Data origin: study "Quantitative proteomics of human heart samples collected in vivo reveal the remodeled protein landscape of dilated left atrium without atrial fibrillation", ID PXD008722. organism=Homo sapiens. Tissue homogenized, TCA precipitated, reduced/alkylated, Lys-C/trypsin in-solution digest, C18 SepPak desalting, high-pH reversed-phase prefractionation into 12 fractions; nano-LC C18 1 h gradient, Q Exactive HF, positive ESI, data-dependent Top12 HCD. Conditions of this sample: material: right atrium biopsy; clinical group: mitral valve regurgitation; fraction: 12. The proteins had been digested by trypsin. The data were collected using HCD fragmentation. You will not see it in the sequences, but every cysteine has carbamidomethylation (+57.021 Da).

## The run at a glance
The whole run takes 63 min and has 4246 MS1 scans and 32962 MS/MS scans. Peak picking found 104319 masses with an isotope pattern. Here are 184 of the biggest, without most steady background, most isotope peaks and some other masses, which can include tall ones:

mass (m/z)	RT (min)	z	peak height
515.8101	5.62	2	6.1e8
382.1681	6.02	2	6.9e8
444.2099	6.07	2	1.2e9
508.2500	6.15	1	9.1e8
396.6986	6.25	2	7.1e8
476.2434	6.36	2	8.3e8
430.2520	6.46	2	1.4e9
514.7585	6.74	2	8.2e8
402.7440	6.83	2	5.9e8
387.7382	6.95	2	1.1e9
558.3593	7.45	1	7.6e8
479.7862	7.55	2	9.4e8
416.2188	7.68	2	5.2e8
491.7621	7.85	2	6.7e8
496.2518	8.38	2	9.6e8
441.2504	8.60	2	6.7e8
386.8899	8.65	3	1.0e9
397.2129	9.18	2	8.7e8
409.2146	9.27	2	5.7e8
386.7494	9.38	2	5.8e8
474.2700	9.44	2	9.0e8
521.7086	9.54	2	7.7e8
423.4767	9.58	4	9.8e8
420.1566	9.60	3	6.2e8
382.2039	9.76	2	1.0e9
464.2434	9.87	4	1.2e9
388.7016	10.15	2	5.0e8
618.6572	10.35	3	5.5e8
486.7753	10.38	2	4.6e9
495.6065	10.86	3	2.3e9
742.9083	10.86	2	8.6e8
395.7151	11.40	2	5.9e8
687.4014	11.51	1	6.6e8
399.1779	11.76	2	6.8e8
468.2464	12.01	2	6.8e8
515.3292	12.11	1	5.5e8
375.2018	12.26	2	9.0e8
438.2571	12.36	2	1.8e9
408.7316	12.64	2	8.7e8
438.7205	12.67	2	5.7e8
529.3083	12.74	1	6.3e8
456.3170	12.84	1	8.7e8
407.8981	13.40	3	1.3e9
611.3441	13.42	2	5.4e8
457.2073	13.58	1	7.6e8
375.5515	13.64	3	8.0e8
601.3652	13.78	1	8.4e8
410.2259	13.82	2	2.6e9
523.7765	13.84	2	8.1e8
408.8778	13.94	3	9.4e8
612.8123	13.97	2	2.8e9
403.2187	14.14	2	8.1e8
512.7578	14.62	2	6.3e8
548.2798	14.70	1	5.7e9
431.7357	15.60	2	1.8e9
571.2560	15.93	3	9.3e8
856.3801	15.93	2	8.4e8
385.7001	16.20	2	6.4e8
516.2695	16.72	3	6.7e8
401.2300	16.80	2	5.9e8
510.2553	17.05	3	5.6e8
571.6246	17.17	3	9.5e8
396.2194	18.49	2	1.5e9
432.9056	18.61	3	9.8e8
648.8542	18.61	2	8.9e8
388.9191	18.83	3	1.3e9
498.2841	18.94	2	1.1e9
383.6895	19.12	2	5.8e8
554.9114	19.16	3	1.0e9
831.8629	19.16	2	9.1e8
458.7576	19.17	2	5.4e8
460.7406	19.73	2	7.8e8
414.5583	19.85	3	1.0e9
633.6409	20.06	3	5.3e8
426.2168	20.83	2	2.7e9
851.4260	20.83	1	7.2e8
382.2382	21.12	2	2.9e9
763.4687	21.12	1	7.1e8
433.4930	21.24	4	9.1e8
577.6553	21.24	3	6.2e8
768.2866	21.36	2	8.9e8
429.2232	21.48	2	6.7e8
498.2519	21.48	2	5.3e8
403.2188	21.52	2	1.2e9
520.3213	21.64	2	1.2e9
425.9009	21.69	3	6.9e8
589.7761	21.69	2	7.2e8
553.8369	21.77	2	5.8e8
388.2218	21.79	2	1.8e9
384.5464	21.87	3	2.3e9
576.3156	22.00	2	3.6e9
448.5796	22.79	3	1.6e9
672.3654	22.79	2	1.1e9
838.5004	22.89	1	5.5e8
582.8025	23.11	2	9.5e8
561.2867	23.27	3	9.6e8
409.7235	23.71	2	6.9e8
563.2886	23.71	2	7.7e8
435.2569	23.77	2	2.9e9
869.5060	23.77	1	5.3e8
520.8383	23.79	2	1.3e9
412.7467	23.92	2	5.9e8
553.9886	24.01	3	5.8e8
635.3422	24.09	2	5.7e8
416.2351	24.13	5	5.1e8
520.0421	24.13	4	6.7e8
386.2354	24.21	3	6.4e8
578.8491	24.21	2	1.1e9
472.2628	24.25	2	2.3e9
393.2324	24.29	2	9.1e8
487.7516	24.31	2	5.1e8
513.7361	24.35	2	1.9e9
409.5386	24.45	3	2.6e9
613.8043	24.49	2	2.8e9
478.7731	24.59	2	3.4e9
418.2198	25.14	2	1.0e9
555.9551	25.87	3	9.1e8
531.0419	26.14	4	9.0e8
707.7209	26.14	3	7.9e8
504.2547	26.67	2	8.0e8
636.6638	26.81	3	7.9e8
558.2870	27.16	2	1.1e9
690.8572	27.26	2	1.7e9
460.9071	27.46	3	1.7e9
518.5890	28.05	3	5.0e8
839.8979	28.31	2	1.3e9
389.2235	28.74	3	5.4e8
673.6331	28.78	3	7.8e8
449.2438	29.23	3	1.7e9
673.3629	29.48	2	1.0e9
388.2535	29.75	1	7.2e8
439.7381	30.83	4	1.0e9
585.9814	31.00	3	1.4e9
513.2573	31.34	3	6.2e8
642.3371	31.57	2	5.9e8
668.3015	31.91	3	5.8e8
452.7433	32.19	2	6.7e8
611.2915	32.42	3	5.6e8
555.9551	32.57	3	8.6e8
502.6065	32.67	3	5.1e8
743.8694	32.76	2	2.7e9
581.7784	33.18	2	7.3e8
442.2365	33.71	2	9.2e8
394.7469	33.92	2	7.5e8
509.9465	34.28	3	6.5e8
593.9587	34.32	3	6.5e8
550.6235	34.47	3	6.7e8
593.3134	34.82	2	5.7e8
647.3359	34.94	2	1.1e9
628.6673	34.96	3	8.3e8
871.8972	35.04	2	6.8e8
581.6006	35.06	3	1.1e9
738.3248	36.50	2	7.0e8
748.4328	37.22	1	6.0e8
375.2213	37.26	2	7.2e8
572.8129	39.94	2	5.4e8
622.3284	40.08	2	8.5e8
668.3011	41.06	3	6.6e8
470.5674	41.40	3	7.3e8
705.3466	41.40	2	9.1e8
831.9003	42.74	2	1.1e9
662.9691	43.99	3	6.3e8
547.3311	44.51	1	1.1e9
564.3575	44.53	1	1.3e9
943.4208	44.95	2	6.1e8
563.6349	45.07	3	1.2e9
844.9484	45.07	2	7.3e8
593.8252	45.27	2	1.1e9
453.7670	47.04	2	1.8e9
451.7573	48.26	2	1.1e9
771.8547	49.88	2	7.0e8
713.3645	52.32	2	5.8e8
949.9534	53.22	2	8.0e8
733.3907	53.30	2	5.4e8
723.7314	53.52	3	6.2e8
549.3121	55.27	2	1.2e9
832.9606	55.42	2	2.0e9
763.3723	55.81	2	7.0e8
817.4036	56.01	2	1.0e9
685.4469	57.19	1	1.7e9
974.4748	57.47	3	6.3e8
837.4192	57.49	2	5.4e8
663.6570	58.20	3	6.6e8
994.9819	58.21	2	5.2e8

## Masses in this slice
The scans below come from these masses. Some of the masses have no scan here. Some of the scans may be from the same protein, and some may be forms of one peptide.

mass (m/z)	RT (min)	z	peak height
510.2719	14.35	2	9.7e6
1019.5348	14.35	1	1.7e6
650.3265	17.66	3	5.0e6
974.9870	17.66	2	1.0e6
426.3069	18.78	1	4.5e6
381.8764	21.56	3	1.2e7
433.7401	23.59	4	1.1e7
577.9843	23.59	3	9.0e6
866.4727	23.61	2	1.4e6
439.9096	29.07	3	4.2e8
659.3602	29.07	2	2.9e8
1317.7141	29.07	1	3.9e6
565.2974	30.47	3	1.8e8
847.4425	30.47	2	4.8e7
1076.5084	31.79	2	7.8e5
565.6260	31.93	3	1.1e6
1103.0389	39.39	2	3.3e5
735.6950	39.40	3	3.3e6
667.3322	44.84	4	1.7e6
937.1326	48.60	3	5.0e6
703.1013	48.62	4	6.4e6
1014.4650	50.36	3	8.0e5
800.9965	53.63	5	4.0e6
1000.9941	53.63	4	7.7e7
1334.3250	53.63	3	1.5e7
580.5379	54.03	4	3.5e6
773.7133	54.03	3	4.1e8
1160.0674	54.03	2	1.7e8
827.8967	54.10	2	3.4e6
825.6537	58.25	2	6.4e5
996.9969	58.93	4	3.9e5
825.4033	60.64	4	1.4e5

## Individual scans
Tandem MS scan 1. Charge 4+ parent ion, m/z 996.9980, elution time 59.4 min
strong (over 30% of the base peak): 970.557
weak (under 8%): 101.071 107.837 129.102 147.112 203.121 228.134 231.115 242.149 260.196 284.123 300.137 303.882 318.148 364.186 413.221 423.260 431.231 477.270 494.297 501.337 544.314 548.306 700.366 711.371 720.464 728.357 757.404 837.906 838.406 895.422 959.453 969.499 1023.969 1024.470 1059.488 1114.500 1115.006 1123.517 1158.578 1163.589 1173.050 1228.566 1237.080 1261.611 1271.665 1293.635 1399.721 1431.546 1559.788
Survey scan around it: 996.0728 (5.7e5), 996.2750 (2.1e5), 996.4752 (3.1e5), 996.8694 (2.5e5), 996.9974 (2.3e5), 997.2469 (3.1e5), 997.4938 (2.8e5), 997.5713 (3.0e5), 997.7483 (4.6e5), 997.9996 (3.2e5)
Fragment ions: 1059.488 -> y18(2+), 1115.006 -> y19-17(2+), 1173.050 -> y20(2+), 1123.517 -> y19(2+), 1024.470 -> y17(2+) 13C, 203.121 -> a2, 1271.665 -> b11, 1228.566 -> y21-17(2+), 1237.080 -> y21(2+), 1023.969 -> y17(2+), 101.071 -> Q immonium, 700.366 -> b12(2+), 231.115 -> b2, 129.102 -> y1-18, 318.148 -> b3, 838.406 -> y14(2+) 13C, 501.337 -> y4, 1158.578 -> b10, 413.221 -> b4-18, 959.453 -> y16(2+), 895.422 -> y15(2+), 147.112 -> y1, 1261.611 -> y10, 837.906 -> y14(2+), 300.137 -> b3-18, 1399.721 -> b12, 260.196 -> y2, 544.314 -> b5, 431.231 -> b4
Peptide call: MVSLLQEKNDLQLQVQAEQDNLADAEERCDQLIK
Confidence in the match: confident, 99%

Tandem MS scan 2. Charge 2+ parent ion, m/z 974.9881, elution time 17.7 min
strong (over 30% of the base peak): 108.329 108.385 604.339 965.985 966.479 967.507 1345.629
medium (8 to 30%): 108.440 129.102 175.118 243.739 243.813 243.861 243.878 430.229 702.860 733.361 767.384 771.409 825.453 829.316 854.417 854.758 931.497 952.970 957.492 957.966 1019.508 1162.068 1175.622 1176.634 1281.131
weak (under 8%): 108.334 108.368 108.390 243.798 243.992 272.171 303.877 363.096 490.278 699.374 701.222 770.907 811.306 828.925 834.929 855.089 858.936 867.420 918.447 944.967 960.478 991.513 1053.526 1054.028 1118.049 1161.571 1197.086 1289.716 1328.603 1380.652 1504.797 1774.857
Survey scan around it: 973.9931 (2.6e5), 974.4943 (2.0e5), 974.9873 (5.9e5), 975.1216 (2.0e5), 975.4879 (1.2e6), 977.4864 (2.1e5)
Fragment ions: 966.479 -> p-17(2+), 604.339 -> y5, 1345.629 -> b12, 965.985 -> p-18(2+), 175.118 -> y1, 767.384 -> y13(2+), 430.229 -> internal LTSQ, 1019.508 -> y9, 702.860 -> y12(2+), 1774.857 -> b16, 1328.603 -> b12-17, 867.420 -> y15(2+)
Peptide call: SKAEETQRSVNDLTSQR
Confidence in the match: probable, 90%

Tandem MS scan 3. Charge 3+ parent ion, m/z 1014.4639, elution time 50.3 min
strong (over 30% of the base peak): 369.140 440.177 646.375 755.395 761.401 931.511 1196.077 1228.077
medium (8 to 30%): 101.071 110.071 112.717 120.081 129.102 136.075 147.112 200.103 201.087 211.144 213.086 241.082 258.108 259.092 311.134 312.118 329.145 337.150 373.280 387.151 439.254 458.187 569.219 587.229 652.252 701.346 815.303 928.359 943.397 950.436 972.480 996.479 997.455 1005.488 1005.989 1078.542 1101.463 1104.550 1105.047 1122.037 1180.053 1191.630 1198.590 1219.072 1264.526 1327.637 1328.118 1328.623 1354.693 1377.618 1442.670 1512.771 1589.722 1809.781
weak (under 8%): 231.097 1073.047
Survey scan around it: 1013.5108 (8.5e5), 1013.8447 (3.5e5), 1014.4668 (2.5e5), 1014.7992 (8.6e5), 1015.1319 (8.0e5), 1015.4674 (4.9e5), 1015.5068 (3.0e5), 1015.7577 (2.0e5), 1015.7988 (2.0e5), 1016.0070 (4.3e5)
Fragment ions: 369.140 -> b3-18, 1228.077 -> y23(2+), 646.375 -> y6, 761.401 -> y7, 440.177 -> b4-18, 1196.077 -> y23-64(2+), 931.511 -> y9, 129.102 -> y1-18, 241.082 -> b2-18, 458.187 -> b4, 101.071 -> Q immonium, 1122.037 -> y21(2+), 387.151 -> b3, 1078.542 -> y10, 587.229 -> b5, 1328.623 -> y25(2+) 13C, 373.280 -> y3, 1219.072 -> y23-18(2+), 136.075 -> Y immonium, 329.145 -> internal EQA, 259.092 -> b2, 147.112 -> y1, 201.087 -> internal AE, 569.219 -> b5-18, 1191.630 -> y11, 311.134 -> internal EQA-18, 200.103 -> internal QA, 213.086 -> internal PD, 1512.771 -> y14, 1354.693 -> y12, 1328.118 -> y25(2+), 258.108 -> internal EQ, 231.097 -> a2
Peptide call: EEQAEPDGTEEADKSAYLM[Oxidation]GLN[Deamidated]SADLLK
Confidence in the match: confident, 99%

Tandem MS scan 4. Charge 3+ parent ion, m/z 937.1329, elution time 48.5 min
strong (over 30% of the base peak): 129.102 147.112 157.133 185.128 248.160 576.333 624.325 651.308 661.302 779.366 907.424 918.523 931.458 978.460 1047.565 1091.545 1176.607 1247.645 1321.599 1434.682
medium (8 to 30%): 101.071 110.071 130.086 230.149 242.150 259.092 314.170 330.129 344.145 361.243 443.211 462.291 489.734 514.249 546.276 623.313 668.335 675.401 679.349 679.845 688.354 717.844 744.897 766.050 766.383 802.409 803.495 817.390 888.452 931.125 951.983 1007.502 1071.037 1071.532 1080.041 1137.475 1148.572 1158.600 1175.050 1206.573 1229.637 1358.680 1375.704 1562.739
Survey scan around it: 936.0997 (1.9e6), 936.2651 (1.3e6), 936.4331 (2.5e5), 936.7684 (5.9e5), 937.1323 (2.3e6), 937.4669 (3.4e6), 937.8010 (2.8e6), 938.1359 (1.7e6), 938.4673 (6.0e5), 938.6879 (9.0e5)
Fragment ions: 1247.645 -> y11, 1321.599 -> b12, 978.460 -> b9, 248.160 -> y2, 1176.607 -> y10, 661.302 -> b12(2+), 157.133 -> a2, 907.424 -> b8, 1047.565 -> y9, 1434.682 -> b13, 185.128 -> b2, 931.458 -> p-17(3+), 129.102 -> y1-18, 1091.545 -> b10, 779.366 -> b7, 918.523 -> y8, 147.112 -> y1, 576.333 -> y5, 624.325 -> y11(2+), 651.308 -> b6, 675.401 -> y6, 803.495 -> y7, 1148.572 -> y20(2+), 1375.704 -> y12, 1206.573 -> b11, 101.071 -> Q immonium, 489.734 -> b9(2+), 1358.680 -> y12-17, 1071.532 -> y19-17(2+), 679.845 -> y12-17(2+), 344.145 -> internal LDD, 744.897 -> y13(2+), 130.086 -> y1-17, 1562.739 -> b14, 110.071 -> H immonium, 623.313 -> a6, 688.354 -> y12(2+), 1007.502 -> y18-17(2+), 462.291 -> y4, 1080.041 -> y19(2+), 361.243 -> y3, 931.125 -> p-18(3+), 802.409 -> y14(2+), 817.390 -> b15(2+), 951.983 -> y17(2+), 443.211 -> b4, 546.276 -> b10(2+), 230.149 -> y2-18, 242.150 -> internal LQ, 314.170 -> b3, 259.092 -> internal Q[Deamidated]E, 330.129 -> internal Q[Deamidated]EA, 717.844 -> b13(2+), 1229.637 -> y11-18, 1071.037 -> y19-18(2+), 514.249 -> b5, 1158.600 -> y10-18, 679.349 -> y12-18(2+)
Peptide call: ALQ[Deamidated]EAHQQALDDLQAEEDKVNTLTK
Confidence in the match: confident, 99%

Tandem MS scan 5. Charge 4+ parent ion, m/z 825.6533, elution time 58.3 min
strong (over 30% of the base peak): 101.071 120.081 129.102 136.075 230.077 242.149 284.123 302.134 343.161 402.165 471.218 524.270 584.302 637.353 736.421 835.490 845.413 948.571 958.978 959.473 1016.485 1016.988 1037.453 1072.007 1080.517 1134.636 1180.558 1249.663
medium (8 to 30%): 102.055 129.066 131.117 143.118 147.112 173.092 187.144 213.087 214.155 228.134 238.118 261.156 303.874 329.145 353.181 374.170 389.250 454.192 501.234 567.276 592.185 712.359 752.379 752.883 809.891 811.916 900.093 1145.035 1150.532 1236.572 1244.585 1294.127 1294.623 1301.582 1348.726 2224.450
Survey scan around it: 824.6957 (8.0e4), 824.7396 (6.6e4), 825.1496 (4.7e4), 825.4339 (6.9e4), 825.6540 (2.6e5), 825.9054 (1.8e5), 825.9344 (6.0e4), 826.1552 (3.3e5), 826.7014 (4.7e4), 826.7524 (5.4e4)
Fragment ions: 845.413 -> y14(2+), 343.161 -> b3, 129.102 -> y1-18, 230.077 -> b2, 1180.558 -> y20(2+), 959.473 -> y16(2+) 13C, 1016.988 -> y17(2+) 13C, 471.218 -> b4, 1080.517 -> y18(2+), 584.302 -> b5, 101.071 -> Q immonium, 1072.007 -> y18-17(2+), 1016.485 -> y17(2+), 958.978 -> y16(2+), 809.891 -> y13(2+), 102.055 -> E immonium, 261.156 -> y2, 389.250 -> y3, 1145.035 -> y19(2+), 1294.623 -> y22(2+) 13C, 712.359 -> b6, 147.112 -> y1, 1244.585 -> y21(2+), 752.883 -> y12(2+) 13C, 329.145 -> internal QAE, 454.192 -> b4-17, 752.379 -> y12(2+), 567.276 -> b5-17, 1294.127 -> y22(2+)
Peptide call: NDLQLQVQAEQDNLADAEERCDQLIKNK at M+1
Confidence in the match: confident, 99%

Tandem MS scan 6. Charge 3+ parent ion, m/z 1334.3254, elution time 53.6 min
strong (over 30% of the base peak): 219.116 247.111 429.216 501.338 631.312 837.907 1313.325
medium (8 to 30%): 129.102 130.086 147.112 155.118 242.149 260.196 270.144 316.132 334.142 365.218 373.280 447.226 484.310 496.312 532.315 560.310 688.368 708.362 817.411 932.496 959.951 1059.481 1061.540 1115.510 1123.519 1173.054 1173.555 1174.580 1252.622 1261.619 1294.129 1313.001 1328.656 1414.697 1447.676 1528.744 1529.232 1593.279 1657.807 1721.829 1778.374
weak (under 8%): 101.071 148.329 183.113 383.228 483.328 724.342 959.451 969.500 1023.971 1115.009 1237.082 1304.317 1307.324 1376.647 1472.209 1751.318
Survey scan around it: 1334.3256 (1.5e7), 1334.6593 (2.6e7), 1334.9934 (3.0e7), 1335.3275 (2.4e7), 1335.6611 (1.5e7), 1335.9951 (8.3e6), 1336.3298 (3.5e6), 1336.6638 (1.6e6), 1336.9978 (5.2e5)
Against scan 1, this peptide measures about 15.99 Da heavier. Shared peaks include that scan's y10, y14(2+), y16(2+), y17(2+), y18(2+), y19(2+), y20(2+) and y21(2+). Moved by the same mass: scan 1's b2 to 247.111, b3 to 334.142, b4 to 447.226, b5 to 560.310, b10 to 1174.580.
Fragment ions: 631.312 -> y10(2+), 247.111 -> b2, 501.338 -> y4, 219.116 -> a2, 837.907 -> y14(2+), 429.216 -> b4-18, 147.112 -> y1, 334.142 -> b3, 260.196 -> y2, 1261.619 -> y10, 560.310 -> b5, 316.132 -> b3-18, 447.226 -> b4, 129.102 -> y1-18, 1173.555 -> y9-17, 242.149 -> internal LQ, 130.086 -> y1-17, 1059.481 -> y18(2+), 959.951 -> y16(2+) 13C, 1115.510 -> y19-17(2+) 13C, 1061.540 -> y8, 1123.519 -> y19(2+), 373.280 -> y3, 1174.580 -> b10, 484.310 -> y4-17, 1173.054 -> y20(2+), 1328.656 -> p-17(3+), 817.411 -> b7, 496.312 -> b5-64, 708.362 -> b12(2+), 932.496 -> y7, 532.315 -> a5, 1447.676 -> y12, 270.144 -> b3-64, 688.368 -> b6, 959.451 -> y16(2+), 1115.009 -> y19-17(2+), 383.228 -> b4-64, 1023.971 -> y17(2+), 1376.647 -> y11, 724.342 -> y12(2+), 101.071 -> Q immonium, 969.500 -> b17-17(2+), 1237.082 -> y21(2+), 183.113 -> b2-64, 483.328 -> y4-18
Peptide call: M[Oxidation]VSLLQEKNDLQLQVQAEQDNLADAEERCDQLIK
Confidence in the match: confident, 99%

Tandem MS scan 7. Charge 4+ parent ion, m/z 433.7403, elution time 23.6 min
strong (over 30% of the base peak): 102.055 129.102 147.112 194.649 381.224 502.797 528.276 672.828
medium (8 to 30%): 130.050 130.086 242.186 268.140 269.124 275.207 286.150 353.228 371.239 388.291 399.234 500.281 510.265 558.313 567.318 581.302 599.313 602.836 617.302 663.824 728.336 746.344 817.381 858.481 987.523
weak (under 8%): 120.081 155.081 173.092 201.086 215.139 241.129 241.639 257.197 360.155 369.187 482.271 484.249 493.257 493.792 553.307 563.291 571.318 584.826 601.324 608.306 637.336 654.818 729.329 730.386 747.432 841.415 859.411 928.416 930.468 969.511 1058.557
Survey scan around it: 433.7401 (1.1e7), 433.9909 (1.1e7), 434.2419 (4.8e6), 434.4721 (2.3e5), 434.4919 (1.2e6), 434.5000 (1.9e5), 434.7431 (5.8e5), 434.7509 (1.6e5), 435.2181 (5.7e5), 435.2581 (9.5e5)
Fragment ions: 129.102 -> y1-18, 194.649 -> y3(2+), 102.055 -> a1, 528.276 -> b4, 381.224 -> b3-18, 672.828 -> b11(2+), 502.797 -> y8(2+), 147.112 -> y1, 286.150 -> b2, 268.140 -> b2-18, 130.086 -> y1-17, 567.318 -> y9(2+), 269.124 -> b2-17, 275.207 -> y2, 510.265 -> b4-18, 399.234 -> b3, 663.824 -> b11-18(2+), 388.291 -> y3, 599.313 -> b5, 602.836 -> y10(2+), 558.313 -> y9-18(2+), 581.302 -> b5-18, 500.281 -> a4, 371.239 -> a3, 242.186 -> internal LK, 360.155 -> internal PFD, 493.257 -> b8(2+), 173.092 -> internal EA-28, 747.432 -> y6, 257.197 -> y2-18, 571.318 -> a5, 120.081 -> F immonium, 484.249 -> b8-18(2+), 493.792 -> y8-18(2+), 201.086 -> internal EA
Peptide call: ERLEAQ[Deamidated]TRPFDLKK
Confidence in the match: confident, 99%

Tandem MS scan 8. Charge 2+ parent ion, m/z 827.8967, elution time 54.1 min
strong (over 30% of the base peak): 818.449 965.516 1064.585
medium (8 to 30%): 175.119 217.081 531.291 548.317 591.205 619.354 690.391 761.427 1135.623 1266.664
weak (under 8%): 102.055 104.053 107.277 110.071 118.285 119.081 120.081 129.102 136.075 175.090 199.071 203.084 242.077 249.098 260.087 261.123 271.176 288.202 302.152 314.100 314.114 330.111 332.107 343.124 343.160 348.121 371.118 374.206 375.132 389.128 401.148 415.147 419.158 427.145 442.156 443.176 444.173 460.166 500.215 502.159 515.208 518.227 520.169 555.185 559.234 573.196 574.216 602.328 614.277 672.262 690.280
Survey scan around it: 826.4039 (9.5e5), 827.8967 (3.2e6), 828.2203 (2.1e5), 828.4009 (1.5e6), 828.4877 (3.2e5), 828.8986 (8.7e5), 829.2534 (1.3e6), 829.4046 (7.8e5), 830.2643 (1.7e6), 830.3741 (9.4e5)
Fragment ions: 965.516 -> y9, 818.449 -> y8, 1064.585 -> y10, 1135.623 -> y11, 548.317 -> y4, 619.354 -> y5, 690.391 -> y6, 761.427 -> y7, 531.291 -> y4-17, 175.119 -> y1, 1266.664 -> y12, 217.081 -> internal SE, 591.205 -> b6, 348.121 -> internal SEM, 573.196 -> b6-18, 371.118 -> b4-18, 419.158 -> internal SEMA, 120.081 -> F immonium, 203.084 -> internal MA, 260.087 -> b3, 199.071 -> internal SE-18, 389.128 -> b4, 502.159 -> b5-18, 330.111 -> internal SEM-18, 690.280 -> b7, 242.077 -> b3-18, 672.262 -> b7-18, 302.152 -> internal MAV, 136.075 -> Y immonium, 104.053 -> M immonium, 520.169 -> b5, 602.328 -> y5-17, 261.123 -> internal PY, 271.176 -> y2-17, 374.206 -> internal PYL, 288.202 -> y2, 102.055 -> E immonium, 175.090 -> internal MA-28, 332.107 -> internal DSE
Peptide call: GDSEMAVFGAAAPYLR
Confidence in the match: confident, 99%

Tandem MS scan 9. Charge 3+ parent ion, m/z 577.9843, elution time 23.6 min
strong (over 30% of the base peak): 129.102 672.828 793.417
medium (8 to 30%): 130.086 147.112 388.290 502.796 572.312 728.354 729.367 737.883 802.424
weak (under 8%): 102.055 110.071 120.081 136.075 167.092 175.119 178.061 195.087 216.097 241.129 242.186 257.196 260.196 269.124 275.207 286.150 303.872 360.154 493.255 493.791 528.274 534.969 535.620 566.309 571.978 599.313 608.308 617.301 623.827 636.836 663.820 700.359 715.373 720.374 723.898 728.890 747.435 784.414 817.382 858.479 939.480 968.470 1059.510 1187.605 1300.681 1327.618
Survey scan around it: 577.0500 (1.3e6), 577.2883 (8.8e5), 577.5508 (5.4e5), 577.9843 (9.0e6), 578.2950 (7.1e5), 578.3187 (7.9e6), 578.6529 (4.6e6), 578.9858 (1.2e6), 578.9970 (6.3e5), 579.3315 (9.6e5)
Same neutral mass as scan 7, at another charge and at about the same time. Recurring here: that scan's b5, b8(2+), b11(2+), y1, y2, y3, y6 and y8(2+).
Fragment ions: 672.828 -> b11(2+), 793.417 -> b13(2+), 129.102 -> y1-18, 147.112 -> y1, 130.086 -> y1-17, 729.367 -> b12(2+), 728.354 -> b6, 388.290 -> y3, 572.312 -> p-17(3+), 502.796 -> y8(2+), 571.978 -> p-18(3+), 784.414 -> b13-18(2+), 275.207 -> y2, 663.820 -> b11-18(2+), 242.186 -> internal LK, 493.255 -> b8(2+), 269.124 -> b2-17, 528.274 -> b4, 700.359 -> a6, 534.969 -> y13(3+), 968.470 -> b8-17, 599.313 -> b5, 360.154 -> internal PFD, 286.150 -> b2, 1327.618 -> b11-17, 120.081 -> F immonium, 747.435 -> y6, 102.055 -> a1, 257.196 -> y2-18, 723.898 -> y12(2+), 493.791 -> y8-18(2+)
Peptide call: ERLEAQ[Deamidated]TRPFDLKK
Confidence in the match: confident, 99%

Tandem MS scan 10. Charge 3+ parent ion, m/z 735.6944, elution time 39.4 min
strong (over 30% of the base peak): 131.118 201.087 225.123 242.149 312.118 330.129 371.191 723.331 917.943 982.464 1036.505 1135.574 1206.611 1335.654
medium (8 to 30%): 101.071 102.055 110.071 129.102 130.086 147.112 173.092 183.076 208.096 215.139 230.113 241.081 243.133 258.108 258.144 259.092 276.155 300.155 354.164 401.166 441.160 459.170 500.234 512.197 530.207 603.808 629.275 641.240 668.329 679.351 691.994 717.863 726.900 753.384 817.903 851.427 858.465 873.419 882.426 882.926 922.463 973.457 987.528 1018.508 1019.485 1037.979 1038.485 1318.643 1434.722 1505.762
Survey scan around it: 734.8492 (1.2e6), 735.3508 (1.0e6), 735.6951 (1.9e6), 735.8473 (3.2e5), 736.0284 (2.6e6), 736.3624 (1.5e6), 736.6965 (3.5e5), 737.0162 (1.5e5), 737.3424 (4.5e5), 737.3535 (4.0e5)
Fragment ions: 242.149 -> b2, 1335.654 -> y12, 1036.505 -> y9, 982.464 -> y18(2+), 1206.611 -> y11, 225.123 -> b2-17, 330.129 -> internal EAE, 371.191 -> b3, 1135.574 -> y10, 201.087 -> internal EA, 917.943 -> y17(2+), 312.118 -> internal EAE-18, 723.331 -> y6, 753.384 -> y14(2+), 129.102 -> y1-18, 717.863 -> y13(2+), 817.903 -> y15(2+), 851.427 -> y7, 147.112 -> y1, 882.926 -> y16(2+) 13C, 922.463 -> y8, 258.108 -> internal QE, 668.329 -> y12(2+), 1038.485 -> y19-17(2+) 13C, 1434.722 -> y13, 401.166 -> internal AEEA, 882.426 -> y16(2+), 259.092 -> internal EE, 300.155 -> internal EAV, 241.081 -> internal EE-18, 603.808 -> y11(2+), 215.139 -> internal LE-28, 102.055 -> E immonium, 1037.979 -> y19-17(2+), 243.133 -> internal LE, 1505.762 -> y14, 973.457 -> y18-18(2+), 276.155 -> y2, 258.144 -> y2-18, 130.086 -> y1-17, 173.092 -> internal EA-28, 183.076 -> internal EA-18, 354.164 -> b3-17, 1019.485 -> y9-17, 873.419 -> y16-18(2+), 101.071 -> Q immonium, 230.113 -> internal QE-28, 459.170 -> internal EAEE
Peptide call: LQEAEEAVEAVNAKCSSLEK
Confidence in the match: confident, 99%

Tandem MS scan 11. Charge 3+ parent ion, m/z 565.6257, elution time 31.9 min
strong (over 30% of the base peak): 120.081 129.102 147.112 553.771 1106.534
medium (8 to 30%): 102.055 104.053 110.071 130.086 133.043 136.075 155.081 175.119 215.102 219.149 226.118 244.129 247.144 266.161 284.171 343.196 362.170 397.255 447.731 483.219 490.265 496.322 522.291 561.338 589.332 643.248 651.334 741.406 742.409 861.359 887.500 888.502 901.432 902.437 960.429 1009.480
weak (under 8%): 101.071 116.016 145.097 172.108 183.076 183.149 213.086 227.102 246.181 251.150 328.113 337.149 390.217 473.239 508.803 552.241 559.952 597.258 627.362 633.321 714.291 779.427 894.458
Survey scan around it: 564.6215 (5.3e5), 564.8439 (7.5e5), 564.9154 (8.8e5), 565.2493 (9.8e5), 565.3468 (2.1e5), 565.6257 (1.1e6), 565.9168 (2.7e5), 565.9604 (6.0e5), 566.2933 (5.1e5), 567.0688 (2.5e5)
Fragment ions: 129.102 -> y1-18, 1106.534 -> y9, 553.771 -> y9(2+), 147.112 -> y1, 120.081 -> F immonium, 130.086 -> y1-17, 589.332 -> b5, 362.170 -> internal DVF, 651.334 -> y5, 447.731 -> y7(2+), 244.129 -> b2, 490.265 -> b4, 343.196 -> b3, 226.118 -> b2-18, 102.055 -> E immonium, 561.338 -> a5, 1009.480 -> y8, 522.291 -> y4, 473.239 -> b4-17, 779.427 -> y6, 894.458 -> y7, 227.102 -> b2-17, 559.952 -> p-17(3+), 633.321 -> y5-18, 714.291 -> internal PDDKQ[Deamidated]E, 390.217 -> y6(2+), 328.113 -> internal PDD, 246.181 -> y2
Peptide call: KDVFVPDDKQ[Deamidated]EFVK
Confidence in the match: confident, 99%

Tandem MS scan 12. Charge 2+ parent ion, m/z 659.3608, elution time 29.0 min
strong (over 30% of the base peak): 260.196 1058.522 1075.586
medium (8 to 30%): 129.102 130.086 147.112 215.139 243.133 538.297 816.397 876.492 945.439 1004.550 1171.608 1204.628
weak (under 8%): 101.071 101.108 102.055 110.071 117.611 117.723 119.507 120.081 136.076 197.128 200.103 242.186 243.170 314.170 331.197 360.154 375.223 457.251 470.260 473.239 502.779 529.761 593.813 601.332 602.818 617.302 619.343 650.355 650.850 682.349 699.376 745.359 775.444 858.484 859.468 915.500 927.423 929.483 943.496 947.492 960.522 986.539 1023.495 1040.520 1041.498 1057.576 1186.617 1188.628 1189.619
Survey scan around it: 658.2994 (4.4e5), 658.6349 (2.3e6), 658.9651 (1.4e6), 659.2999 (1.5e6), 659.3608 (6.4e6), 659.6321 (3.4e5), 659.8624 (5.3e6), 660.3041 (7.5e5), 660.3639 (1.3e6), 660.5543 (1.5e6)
Fragment ions: 1058.522 -> b9, 260.196 -> y2, 1075.586 -> y9, 147.112 -> y1, 215.139 -> a2, 243.133 -> b2, 129.102 -> y1-18, 130.086 -> y1-17, 538.297 -> y9(2+), 876.492 -> y7, 1171.608 -> b10, 1004.550 -> y8, 1204.628 -> y10, 699.376 -> b6, 619.343 -> y5, 602.818 -> y10(2+), 986.539 -> y8-18, 242.186 -> y2-18, 775.444 -> y6, 314.170 -> b3, 1057.576 -> y9-18, 1041.498 -> b9-17, 360.154 -> internal PFD, 943.496 -> b8, 375.223 -> y3, 1186.617 -> y10-18, 915.500 -> a8, 1040.520 -> b9-18, 650.850 -> p-17(2+), 102.055 -> E immonium, 593.813 -> y10-18(2+), 601.332 -> y5-18, 200.103 -> internal AQ, 859.468 -> y7-17, 650.355 -> p-18(2+), 858.484 -> y7-18, 457.251 -> internal AQTR, 101.071 -> Q immonium, 529.761 -> b9(2+), 243.170 -> y2-17, 502.779 -> y8(2+), 682.349 -> b6-17, 120.081 -> F immonium, 473.239 -> internal PFDL, 101.108 -> K immonium
Peptide call: LEAQTRPFDLK
Confidence in the match: confident, 99%

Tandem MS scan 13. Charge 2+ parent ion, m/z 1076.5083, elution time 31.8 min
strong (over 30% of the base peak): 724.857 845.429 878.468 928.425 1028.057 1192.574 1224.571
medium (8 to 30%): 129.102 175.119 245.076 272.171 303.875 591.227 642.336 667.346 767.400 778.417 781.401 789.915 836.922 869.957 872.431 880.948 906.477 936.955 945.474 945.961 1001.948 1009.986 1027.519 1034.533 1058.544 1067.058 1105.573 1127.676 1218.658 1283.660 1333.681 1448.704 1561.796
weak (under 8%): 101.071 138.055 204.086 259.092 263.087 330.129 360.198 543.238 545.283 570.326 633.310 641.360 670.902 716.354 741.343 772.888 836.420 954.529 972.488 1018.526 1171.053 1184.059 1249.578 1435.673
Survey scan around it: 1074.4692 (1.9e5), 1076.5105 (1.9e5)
Fragment ions: 724.857 -> b13(2+), 845.429 -> b15(2+), 781.401 -> b14(2+), 880.948 -> b16(2+), 1561.796 -> b14, 906.477 -> b8, 1105.573 -> b10, 1448.704 -> b13, 1218.658 -> b11, 778.417 -> b7, 1034.533 -> b9, 945.474 -> b17(2+), 1333.681 -> b12, 872.431 -> b16-17(2+), 667.346 -> b12(2+), 245.076 -> y2-18, 836.922 -> b15-17(2+), 1009.986 -> b18(2+), 936.955 -> b17-17(2+), 591.227 -> y5, 101.071 -> Q immonium, 772.888 -> b14-17(2+), 330.129 -> internal AEE, 641.360 -> b6, 570.326 -> b5, 836.420 -> b15-18(2+), 263.087 -> y2
Peptide call: KALQEAHQQALDDLQAEED
Confidence in the match: confident, 99%

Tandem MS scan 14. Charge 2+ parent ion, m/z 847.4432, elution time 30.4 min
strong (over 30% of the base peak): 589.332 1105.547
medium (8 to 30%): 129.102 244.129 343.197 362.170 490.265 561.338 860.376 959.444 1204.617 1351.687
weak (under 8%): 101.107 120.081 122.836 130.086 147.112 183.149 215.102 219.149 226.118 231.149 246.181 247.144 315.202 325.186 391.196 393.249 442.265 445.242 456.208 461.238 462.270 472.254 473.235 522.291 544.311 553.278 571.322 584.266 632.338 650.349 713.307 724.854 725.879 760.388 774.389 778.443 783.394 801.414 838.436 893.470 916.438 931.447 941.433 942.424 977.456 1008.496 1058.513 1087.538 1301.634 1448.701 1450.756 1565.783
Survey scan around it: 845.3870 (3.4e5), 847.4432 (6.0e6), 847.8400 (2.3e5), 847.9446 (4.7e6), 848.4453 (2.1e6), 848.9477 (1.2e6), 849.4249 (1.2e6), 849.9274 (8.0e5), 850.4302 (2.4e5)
Relative to scan 11, the neutral mass is about 0.98 Da lighter. Shared peaks include that scan's b2, b3, b4, b5, y1, y2 and y4. Moved by the same mass: scan 11's y5 to 650.349, y6 to 778.443, y7 to 893.470, y8 to 1008.496, y9 to 1105.547.
Fragment ions: 1105.547 -> y9, 589.332 -> b5, 343.197 -> b3, 561.338 -> a5, 490.265 -> b4, 1204.617 -> y10, 244.129 -> b2, 1351.687 -> y11, 129.102 -> y1-18, 362.170 -> internal DVF, 778.443 -> y6, 893.470 -> y7, 325.186 -> b3-18, 247.144 -> internal VF, 713.307 -> internal PDDKQE, 226.118 -> b2-18, 553.278 -> y9(2+), 147.112 -> y1, 462.270 -> a4, 472.254 -> b4-18, 1087.538 -> y9-18, 650.349 -> y5, 571.322 -> b5-18, 219.149 -> internal VF-28, 1450.756 -> y12, 456.208 -> internal PDDK, 393.249 -> y3, 1565.783 -> y13, 522.291 -> y4, 246.181 -> y2, 120.081 -> F immonium, 1008.496 -> y8, 461.238 -> internal DVFV, 838.436 -> p-18(2+), 725.879 -> y12(2+), 584.266 -> internal PDDKQ, 783.394 -> y13(2+), 315.202 -> a3, 1301.634 -> b11, 215.102 -> internal DV, 916.438 -> b8, 101.107 -> a1, 632.338 -> y5-18, 1448.701 -> b12, 801.414 -> b7, 473.235 -> b4-17, 130.086 -> y1-17, 724.854 -> b12(2+), 774.389 -> b13(2+)
Peptide call: KDVFVPDDKQEFVK
Confidence in the match: confident, 99%

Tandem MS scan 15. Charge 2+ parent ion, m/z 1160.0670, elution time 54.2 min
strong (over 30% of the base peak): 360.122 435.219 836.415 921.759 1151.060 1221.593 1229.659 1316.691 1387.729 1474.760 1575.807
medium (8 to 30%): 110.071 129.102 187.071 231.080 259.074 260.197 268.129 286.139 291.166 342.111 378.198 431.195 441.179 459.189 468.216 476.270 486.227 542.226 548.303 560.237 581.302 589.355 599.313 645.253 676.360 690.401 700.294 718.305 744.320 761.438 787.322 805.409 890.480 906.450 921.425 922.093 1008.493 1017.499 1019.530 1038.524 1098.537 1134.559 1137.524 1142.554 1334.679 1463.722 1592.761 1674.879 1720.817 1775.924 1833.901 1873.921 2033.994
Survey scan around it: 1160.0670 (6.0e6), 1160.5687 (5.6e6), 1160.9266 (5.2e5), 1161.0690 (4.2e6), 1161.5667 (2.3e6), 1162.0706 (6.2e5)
Fragment ions: 1221.593 -> y12, 1151.060 -> p-18(2+), 435.219 -> y5, 1019.530 -> y10, 129.102 -> y1-18, 1334.679 -> y13, 1463.722 -> y14, 548.303 -> y6, 906.450 -> y9, 1592.761 -> y15, 1134.559 -> y11, 1720.817 -> y16, 676.360 -> y7, 805.409 -> y8, 599.313 -> b5, 1038.524 -> y19(2+), 1833.901 -> y17, 291.166 -> y3, 1098.537 -> b9, 378.198 -> y4, 581.302 -> b5-18, 468.216 -> b4-18, 486.227 -> b4
Peptide call: ENKNLQEEISDLTEQLGSSGK
Confidence in the match: confident, 99%

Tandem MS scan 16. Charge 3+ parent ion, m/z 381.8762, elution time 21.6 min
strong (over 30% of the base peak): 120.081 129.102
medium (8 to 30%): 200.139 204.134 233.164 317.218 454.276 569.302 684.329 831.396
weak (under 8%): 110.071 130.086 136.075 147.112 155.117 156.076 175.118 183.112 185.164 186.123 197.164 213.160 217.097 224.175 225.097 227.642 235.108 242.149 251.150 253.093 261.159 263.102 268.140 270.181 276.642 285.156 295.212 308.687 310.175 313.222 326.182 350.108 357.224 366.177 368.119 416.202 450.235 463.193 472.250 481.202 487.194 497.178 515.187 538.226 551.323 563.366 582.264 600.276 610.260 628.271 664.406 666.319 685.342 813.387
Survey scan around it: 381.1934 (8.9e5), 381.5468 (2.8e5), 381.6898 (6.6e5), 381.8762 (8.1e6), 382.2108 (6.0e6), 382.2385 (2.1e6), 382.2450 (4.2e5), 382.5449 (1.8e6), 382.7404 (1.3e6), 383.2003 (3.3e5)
Fragment ions: 129.102 -> y1-18, 120.081 -> F immonium, 684.329 -> y6, 233.164 -> internal LF-28, 831.396 -> y7, 454.276 -> y4, 569.302 -> y5, 204.134 -> y2, 317.218 -> y3, 200.139 -> b2, 368.119 -> internal DN[Deamidated]H, 110.071 -> H immonium, 666.319 -> y6-18, 147.112 -> y1, 251.150 -> internal HL, 813.387 -> y7-18, 481.202 -> internal DN[Deamidated]HL, 416.202 -> y7(2+), 515.187 -> internal FDN[Deamidated]H, 227.642 -> y4(2+), 130.086 -> y1-17, 183.112 -> b2-17, 253.093 -> internal N[Deamidated]H, 295.212 -> b3-18, 225.097 -> internal N[Deamidated]H-28, 313.222 -> b3, 261.159 -> internal LF, 366.177 -> internal N[Deamidated]HL, 186.123 -> y2-18, 285.156 -> y5(2+), 235.108 -> internal FD-28, 263.102 -> internal FD, 276.642 -> y5-17(2+)
Peptide call: AKLFDN[Deamidated]HLGK
Confidence in the match: confident, 99%

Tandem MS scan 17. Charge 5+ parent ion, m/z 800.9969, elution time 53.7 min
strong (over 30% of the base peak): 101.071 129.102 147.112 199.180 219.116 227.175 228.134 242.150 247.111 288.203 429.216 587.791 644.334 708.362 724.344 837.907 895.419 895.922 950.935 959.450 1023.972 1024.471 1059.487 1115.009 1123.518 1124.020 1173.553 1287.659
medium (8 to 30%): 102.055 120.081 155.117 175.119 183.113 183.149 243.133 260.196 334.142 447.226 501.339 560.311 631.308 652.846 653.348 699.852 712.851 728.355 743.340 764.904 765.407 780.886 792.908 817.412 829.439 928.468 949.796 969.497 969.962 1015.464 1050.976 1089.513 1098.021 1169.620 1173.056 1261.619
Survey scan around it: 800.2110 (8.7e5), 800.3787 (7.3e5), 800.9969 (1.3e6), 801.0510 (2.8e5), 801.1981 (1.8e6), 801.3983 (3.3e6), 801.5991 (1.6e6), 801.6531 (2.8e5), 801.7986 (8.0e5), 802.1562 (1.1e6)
Same neutral mass as scan 6, in a different charge state and at about the same time. The peaks in common include scan 6's y10(2+), y12(2+), y14(2+), y16(2+), y17(2+), y18(2+), y19(2+) and y20(2+).
Fragment ions: 1059.487 -> y18(2+), 101.071 -> Q immonium, 219.116 -> a2, 708.362 -> b12(2+), 1024.471 -> y17(2+) 13C, 242.150 -> internal LQ, 199.180 -> internal LL-28, 895.922 -> y15(2+) 13C, 247.111 -> b2, 1124.020 -> y19(2+) 13C, 227.175 -> internal LL, 587.791 -> b10(2+), 724.344 -> y12(2+), 1023.972 -> y17(2+), 895.419 -> y15(2+), 1173.553 -> y9-17, 959.450 -> y16(2+), 129.102 -> y1-18, 1115.009 -> y19-17(2+), 837.907 -> y14(2+), 228.134 -> internal QV, 950.935 -> y16-17(2+), 1123.518 -> y19(2+), 147.112 -> y1, 644.334 -> b11(2+), 429.216 -> b4-18, 1287.659 -> b11, 501.339 -> y4, 1173.056 -> y20(2+), 1261.619 -> y10, 334.142 -> b3, 560.311 -> b5, 260.196 -> y2, 765.407 -> b13(2+) 13C, 969.497 -> b17-17(2+), 102.055 -> E immonium, 1015.464 -> y17-17(2+), 764.904 -> b13(2+), 780.886 -> y13(2+), 699.852 -> b12-17(2+), 447.226 -> b4, 183.113 -> b2-64, 1050.976 -> y18-17(2+), 817.412 -> b7, 631.308 -> y10(2+)
Peptide call: M[Oxidation]VSLLQEKNDLQLQVQAEQDNLADAEERCDQLIK
Confidence in the match: confident, 99%

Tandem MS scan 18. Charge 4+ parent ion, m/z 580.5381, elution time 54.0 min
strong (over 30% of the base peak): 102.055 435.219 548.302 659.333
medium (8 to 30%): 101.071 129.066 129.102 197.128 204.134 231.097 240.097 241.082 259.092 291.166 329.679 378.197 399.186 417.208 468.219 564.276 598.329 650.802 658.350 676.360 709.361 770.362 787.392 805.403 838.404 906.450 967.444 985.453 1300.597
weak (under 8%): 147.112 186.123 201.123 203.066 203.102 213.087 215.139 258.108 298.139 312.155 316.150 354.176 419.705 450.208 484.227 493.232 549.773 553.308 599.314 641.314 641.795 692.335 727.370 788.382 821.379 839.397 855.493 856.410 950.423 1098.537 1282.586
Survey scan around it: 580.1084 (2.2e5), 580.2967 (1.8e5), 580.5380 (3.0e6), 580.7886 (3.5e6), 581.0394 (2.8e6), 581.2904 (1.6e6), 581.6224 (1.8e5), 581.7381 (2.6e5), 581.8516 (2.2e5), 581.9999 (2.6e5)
The same neutral mass as scan 15, in a different charge state and at about the same time. The peaks in common include scan 15's b9, y3, y4, y5, y6, y7, y8 and y9.
Fragment ions: 435.219 -> y5, 548.302 -> y6, 102.055 -> a1, 659.333 -> y7-17, 676.360 -> y7, 805.403 -> y8, 291.166 -> y3, 129.102 -> y1-18, 204.134 -> y2, 967.444 -> b8-18, 101.071 -> Q immonium, 468.219 -> b4-18, 906.450 -> y9, 378.197 -> y4, 240.097 -> internal QE-18, 985.453 -> b8, 259.092 -> internal EE, 709.361 -> b6-18, 197.128 -> internal LT-18, 231.097 -> internal TE, 787.392 -> y8-18, 1300.597 -> b11, 329.679 -> y7-18(2+), 417.208 -> y5-18, 241.082 -> internal EE-18, 650.802 -> b11(2+), 838.404 -> b7-18, 658.350 -> y7-18, 215.139 -> internal LT, 316.150 -> internal ISD, 1282.586 -> b11-18, 258.108 -> internal QE, 493.232 -> b8(2+), 201.123 -> internal IS, 213.087 -> internal TE-18, 727.370 -> b6, 147.112 -> y1, 203.102 -> internal TE-28, 599.314 -> b5, 484.227 -> b8-18(2+), 354.176 -> b3-18, 856.410 -> b7, 549.773 -> b9(2+), 788.382 -> y8-17, 203.066 -> internal SD, 1098.537 -> b9, 186.123 -> y2-18, 419.705 -> b7-18(2+), 298.139 -> internal ISD-18, 641.795 -> b11-18(2+)
Peptide call: ENKNLQEEISDLTEQLGSSGK
Confidence in the match: confident, 99%

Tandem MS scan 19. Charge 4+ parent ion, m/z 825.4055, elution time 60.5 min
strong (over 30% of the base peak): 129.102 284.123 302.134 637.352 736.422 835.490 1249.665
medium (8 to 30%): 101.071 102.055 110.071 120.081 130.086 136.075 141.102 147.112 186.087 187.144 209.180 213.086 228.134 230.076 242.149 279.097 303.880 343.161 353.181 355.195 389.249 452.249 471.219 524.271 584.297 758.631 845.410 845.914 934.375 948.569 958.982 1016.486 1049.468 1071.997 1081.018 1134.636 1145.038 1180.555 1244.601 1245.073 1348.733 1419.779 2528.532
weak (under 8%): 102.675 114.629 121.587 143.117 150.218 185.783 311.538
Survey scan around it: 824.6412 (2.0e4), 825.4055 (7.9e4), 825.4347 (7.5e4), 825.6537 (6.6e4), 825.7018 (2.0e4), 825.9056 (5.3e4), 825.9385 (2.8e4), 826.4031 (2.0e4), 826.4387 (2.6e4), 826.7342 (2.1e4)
Fragment ions: 129.102 -> y1-18, 147.112 -> y1, 958.982 -> y16(2+), 230.076 -> b2, 1016.486 -> y17(2+), 845.914 -> y14(2+) 13C, 1180.555 -> y20(2+), 343.161 -> b3, 101.071 -> Q immonium, 102.055 -> E immonium, 1145.038 -> y19(2+), 845.410 -> y14(2+), 1071.997 -> y18-17(2+), 389.249 -> y3, 584.297 -> b5, 130.086 -> y1-17, 471.219 -> b4
Peptide call: NDLQLQVQAEQDNLADAEERCDQLIKNK
Confidence in the match: probable, 90%

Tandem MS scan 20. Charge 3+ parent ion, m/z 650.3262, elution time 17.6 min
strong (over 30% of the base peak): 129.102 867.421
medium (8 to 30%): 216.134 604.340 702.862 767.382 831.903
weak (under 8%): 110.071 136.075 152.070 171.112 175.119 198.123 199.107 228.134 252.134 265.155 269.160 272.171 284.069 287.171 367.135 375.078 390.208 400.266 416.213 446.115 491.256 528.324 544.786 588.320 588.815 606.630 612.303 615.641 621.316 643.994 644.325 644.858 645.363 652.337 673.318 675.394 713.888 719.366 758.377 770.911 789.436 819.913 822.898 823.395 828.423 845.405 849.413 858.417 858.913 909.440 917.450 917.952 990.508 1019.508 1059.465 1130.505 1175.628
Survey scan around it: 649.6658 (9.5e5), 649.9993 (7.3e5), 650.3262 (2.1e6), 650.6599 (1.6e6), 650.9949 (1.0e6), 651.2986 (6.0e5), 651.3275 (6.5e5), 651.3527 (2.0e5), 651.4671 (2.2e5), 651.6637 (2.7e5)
The same neutral mass as scan 2, at another charge and at about the same time. Shared peaks include scan 2's y1, y5, y9, y12(2+), y13(2+) and y15(2+).
Fragment ions: 867.421 -> y15(2+), 831.903 -> y14(2+), 767.382 -> y13(2+), 216.134 -> b2, 702.862 -> y12(2+), 604.340 -> y5, 621.316 -> y16(3+), 858.913 -> y15-17(2+), 644.325 -> p-18(3+), 175.119 -> y1, 287.171 -> b3, 198.123 -> b2-18, 858.417 -> y15-18(2+), 491.256 -> y4, 269.160 -> b3-18, 823.395 -> y14-17(2+), 822.898 -> y14-18(2+), 199.107 -> b2-17, 1019.508 -> y9, 758.377 -> y13-18(2+), 673.318 -> b12(2+), 652.337 -> y11(2+), 719.366 -> y6, 416.213 -> b4, 390.208 -> y3
Peptide call: SKAEETQRSVNDLTSQR
Confidence in the match: confident, 99%

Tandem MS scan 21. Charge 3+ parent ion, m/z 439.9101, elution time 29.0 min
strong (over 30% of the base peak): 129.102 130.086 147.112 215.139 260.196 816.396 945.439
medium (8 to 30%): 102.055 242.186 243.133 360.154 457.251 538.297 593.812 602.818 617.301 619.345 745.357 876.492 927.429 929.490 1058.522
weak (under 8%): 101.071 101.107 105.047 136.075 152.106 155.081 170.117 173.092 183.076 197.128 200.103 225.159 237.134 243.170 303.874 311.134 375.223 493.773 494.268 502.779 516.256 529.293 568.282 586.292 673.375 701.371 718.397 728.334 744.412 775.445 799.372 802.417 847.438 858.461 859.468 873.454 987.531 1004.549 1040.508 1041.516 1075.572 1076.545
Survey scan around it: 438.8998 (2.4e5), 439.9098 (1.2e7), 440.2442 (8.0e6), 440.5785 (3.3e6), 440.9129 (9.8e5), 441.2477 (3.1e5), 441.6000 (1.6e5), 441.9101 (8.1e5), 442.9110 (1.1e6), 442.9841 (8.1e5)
Same neutral mass as scan 12, in a different charge state and at about the same time. Recurring here: scan 12's y3, y5, y6, y7, y8, y8(2+), y9(2+) and y10(2+).
Fragment ions: 260.196 -> y2, 147.112 -> y1, 215.139 -> a2, 129.102 -> y1-18, 130.086 -> y1-17, 538.297 -> y9(2+), 243.133 -> b2, 602.818 -> y10(2+), 876.492 -> y7, 360.154 -> internal PFD, 102.055 -> E immonium, 242.186 -> y2-18, 1058.522 -> b9, 457.251 -> internal AQTR, 593.812 -> y10-18(2+), 619.345 -> y5, 200.103 -> internal AQ, 1004.549 -> y8, 101.071 -> Q immonium, 502.779 -> y8(2+), 859.468 -> y7-17, 375.223 -> y3, 987.531 -> y8-17, 243.170 -> y2-17, 775.445 -> y6, 516.256 -> internal RPFD, 494.268 -> y8-17(2+), 493.773 -> y8-18(2+), 1041.516 -> b9-18 13C, 529.293 -> y9-18(2+), 1040.508 -> b9-18, 101.107 -> K immonium
Peptide call: LEAQTRPFDLK
Confidence in the match: confident, 99%

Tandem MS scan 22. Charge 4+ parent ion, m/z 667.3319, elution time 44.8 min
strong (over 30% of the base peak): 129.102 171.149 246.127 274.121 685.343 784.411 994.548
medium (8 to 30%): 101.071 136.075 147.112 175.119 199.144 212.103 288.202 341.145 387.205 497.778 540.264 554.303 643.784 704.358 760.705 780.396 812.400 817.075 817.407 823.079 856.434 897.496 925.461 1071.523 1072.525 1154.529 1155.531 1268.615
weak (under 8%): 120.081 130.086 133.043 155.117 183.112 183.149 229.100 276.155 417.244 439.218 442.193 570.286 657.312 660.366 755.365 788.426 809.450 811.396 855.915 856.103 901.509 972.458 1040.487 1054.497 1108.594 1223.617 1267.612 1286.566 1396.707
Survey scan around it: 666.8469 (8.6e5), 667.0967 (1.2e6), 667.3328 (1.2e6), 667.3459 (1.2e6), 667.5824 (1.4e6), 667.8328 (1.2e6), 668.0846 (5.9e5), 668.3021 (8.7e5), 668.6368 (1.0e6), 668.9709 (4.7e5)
Fragment ions: 246.127 -> a2, 274.121 -> b2, 994.548 -> y8, 685.343 -> y5, 784.411 -> y6, 554.303 -> y4, 497.778 -> y8(2+), 780.396 -> y14-64(2+), 812.400 -> y14(2+), 387.205 -> b3, 288.202 -> y2, 212.103 -> internal PN, 175.119 -> y1, 897.496 -> y7, 341.145 -> internal PNE, 760.705 -> y20(3+), 1108.594 -> y9, 133.043 -> a1, 1223.617 -> y10, 755.365 -> y13-17(2+), 417.244 -> y3, 442.193 -> internal PNET, 570.286 -> internal PNETK, 855.915 -> y15(2+)
Peptide call: CIIPNETKSPGVM[Oxidation]DNPLVMHQ[Deamidated]LR
Confidence in the match: likely, 75%
Close rivals: CIIPNETKSP[Oxidation]GVMDNPLVMHQ[Deamidated]LR, unlikely, 25%
The peaks do not settle the modification site.

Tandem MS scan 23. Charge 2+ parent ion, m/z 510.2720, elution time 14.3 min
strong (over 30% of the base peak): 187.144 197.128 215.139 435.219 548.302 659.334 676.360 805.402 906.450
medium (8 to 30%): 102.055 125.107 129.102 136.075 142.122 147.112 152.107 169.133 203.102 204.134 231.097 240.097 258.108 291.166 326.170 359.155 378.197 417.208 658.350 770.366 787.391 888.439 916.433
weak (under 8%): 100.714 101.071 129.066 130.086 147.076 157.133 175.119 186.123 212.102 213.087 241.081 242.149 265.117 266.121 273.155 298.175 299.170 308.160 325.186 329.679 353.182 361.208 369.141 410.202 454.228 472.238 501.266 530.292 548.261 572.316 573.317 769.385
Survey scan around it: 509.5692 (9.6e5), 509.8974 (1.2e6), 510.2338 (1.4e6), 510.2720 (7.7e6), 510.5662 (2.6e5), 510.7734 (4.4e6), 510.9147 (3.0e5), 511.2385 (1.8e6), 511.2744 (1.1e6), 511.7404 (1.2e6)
Against scan 15, this peptide measures about 1299.59 Da lighter. Recurring here: scan 15's y3, y4, y5, y6, y7, y8 and y9.
Fragment ions: 805.402 -> y8, 435.219 -> y5, 906.450 -> y9, 548.302 -> y6, 187.144 -> a2, 676.360 -> y7, 659.334 -> y7-17, 215.139 -> b2, 197.128 -> b2-18, 787.391 -> y8-18, 291.166 -> y3, 378.197 -> y4, 204.134 -> y2, 240.097 -> internal EQ-18, 129.102 -> y1-18, 203.102 -> internal TE-28, 326.170 -> b3-18, 231.097 -> internal TE, 258.108 -> internal EQ, 658.350 -> y7-18, 359.155 -> internal TEQ, 888.439 -> y9-18, 147.112 -> y1, 102.055 -> E immonium, 417.208 -> y5-18, 101.071 -> Q immonium, 213.087 -> internal TE-18, 472.238 -> b4, 186.123 -> y2-18, 530.292 -> y6-18, 329.679 -> y7-18(2+), 130.086 -> y1-17, 454.228 -> b4-18, 501.266 -> p-18(2+), 242.149 -> internal QL, 273.155 -> y3-18, 299.170 -> internal QLG
Peptide call: LTEQLGSSGK
Confidence in the match: confident, 99%

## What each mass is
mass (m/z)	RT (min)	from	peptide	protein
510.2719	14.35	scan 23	LTEQLGSSGK	MYH7
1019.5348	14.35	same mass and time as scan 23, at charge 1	LTEQLGSSGK	MYH7
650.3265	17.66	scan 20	SKAEETQRSVNDLTSQR	MYH7
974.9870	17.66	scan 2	SKAEETQRSVNDLTSQR	MYH7
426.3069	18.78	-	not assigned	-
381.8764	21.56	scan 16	AKLFDN[Deamidated]HLGK	MYH7
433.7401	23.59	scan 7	ERLEAQ[Deamidated]TRPFDLKK	MYH7
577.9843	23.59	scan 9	ERLEAQ[Deamidated]TRPFDLKK	MYH7
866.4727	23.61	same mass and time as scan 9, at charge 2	ERLEAQ[Deamidated]TRPFDLKK	MYH7
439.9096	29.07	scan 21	LEAQTRPFDLK	MYH7
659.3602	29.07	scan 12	LEAQTRPFDLK	MYH7
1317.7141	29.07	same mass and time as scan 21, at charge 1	LEAQTRPFDLK	MYH7
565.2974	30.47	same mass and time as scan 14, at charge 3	KDVFVPDDKQEFVK	MYH7
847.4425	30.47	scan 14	KDVFVPDDKQEFVK	MYH7
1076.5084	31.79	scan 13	KALQEAHQQALDDLQAEED	MYH7 (or a close relative)
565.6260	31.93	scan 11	KDVFVPDDKQ[Deamidated]EFVK	MYH7
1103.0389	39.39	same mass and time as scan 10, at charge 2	LQEAEEAVEAVNAKCSSLEK	MYH7
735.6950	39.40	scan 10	LQEAEEAVEAVNAKCSSLEK	MYH7
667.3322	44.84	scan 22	CIIPNETKSPGVM[Oxidation]DNPLVMHQ[Deamidated]LR (site uncertain)	MYH7
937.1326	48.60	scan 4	ALQ[Deamidated]EAHQQALDDLQAEEDKVNTLTK	MYH7
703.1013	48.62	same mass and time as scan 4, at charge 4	ALQ[Deamidated]EAHQQALDDLQAEEDKVNTLTK	MYH7
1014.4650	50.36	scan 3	EEQAEPDGTEEADKSAYLM[Oxidation]GLN[Deamidated]SADLLK	MYH7
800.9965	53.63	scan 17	M[Oxidation]VSLLQEKNDLQLQVQAEQDNLADAEERCDQLIK	MYH7
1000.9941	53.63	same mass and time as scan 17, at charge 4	M[Oxidation]VSLLQEKNDLQLQVQAEQDNLADAEERCDQLIK	MYH7
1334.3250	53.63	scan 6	M[Oxidation]VSLLQEKNDLQLQVQAEQDNLADAEERCDQLIK	MYH7
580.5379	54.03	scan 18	ENKNLQEEISDLTEQLGSSGK	MYH7
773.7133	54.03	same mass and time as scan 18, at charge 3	ENKNLQEEISDLTEQLGSSGK	MYH7
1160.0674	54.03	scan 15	ENKNLQEEISDLTEQLGSSGK	MYH7
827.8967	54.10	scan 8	GDSEMAVFGAAAPYLR	MYH7
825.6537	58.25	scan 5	NDLQLQVQAEQDNLADAEERCDQLIKNK at M+1	MYH7
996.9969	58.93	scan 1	MVSLLQEKNDLQLQVQAEQDNLADAEERCDQLIK	MYH7
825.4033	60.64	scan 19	NDLQLQVQAEQDNLADAEERCDQLIKNK	MYH7

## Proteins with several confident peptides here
- Scans 1, 2, 3, 4, 5, 6, 7, 8, 9, 10, 11, 12, 13, 14, 15, 16, 17, 18, 19, 20, 21, 22 and 23: 15 peptides of Myosin-7 (MYH7, P12883). These scans cover residues 2-17, 22-48, 370-397, 550-559, 672-694, 877-912, 997-1022, 1261-1277, 1397-1416 and 1501-1521 of its 1935 residues. 1 of the peptides could also come from a close relative.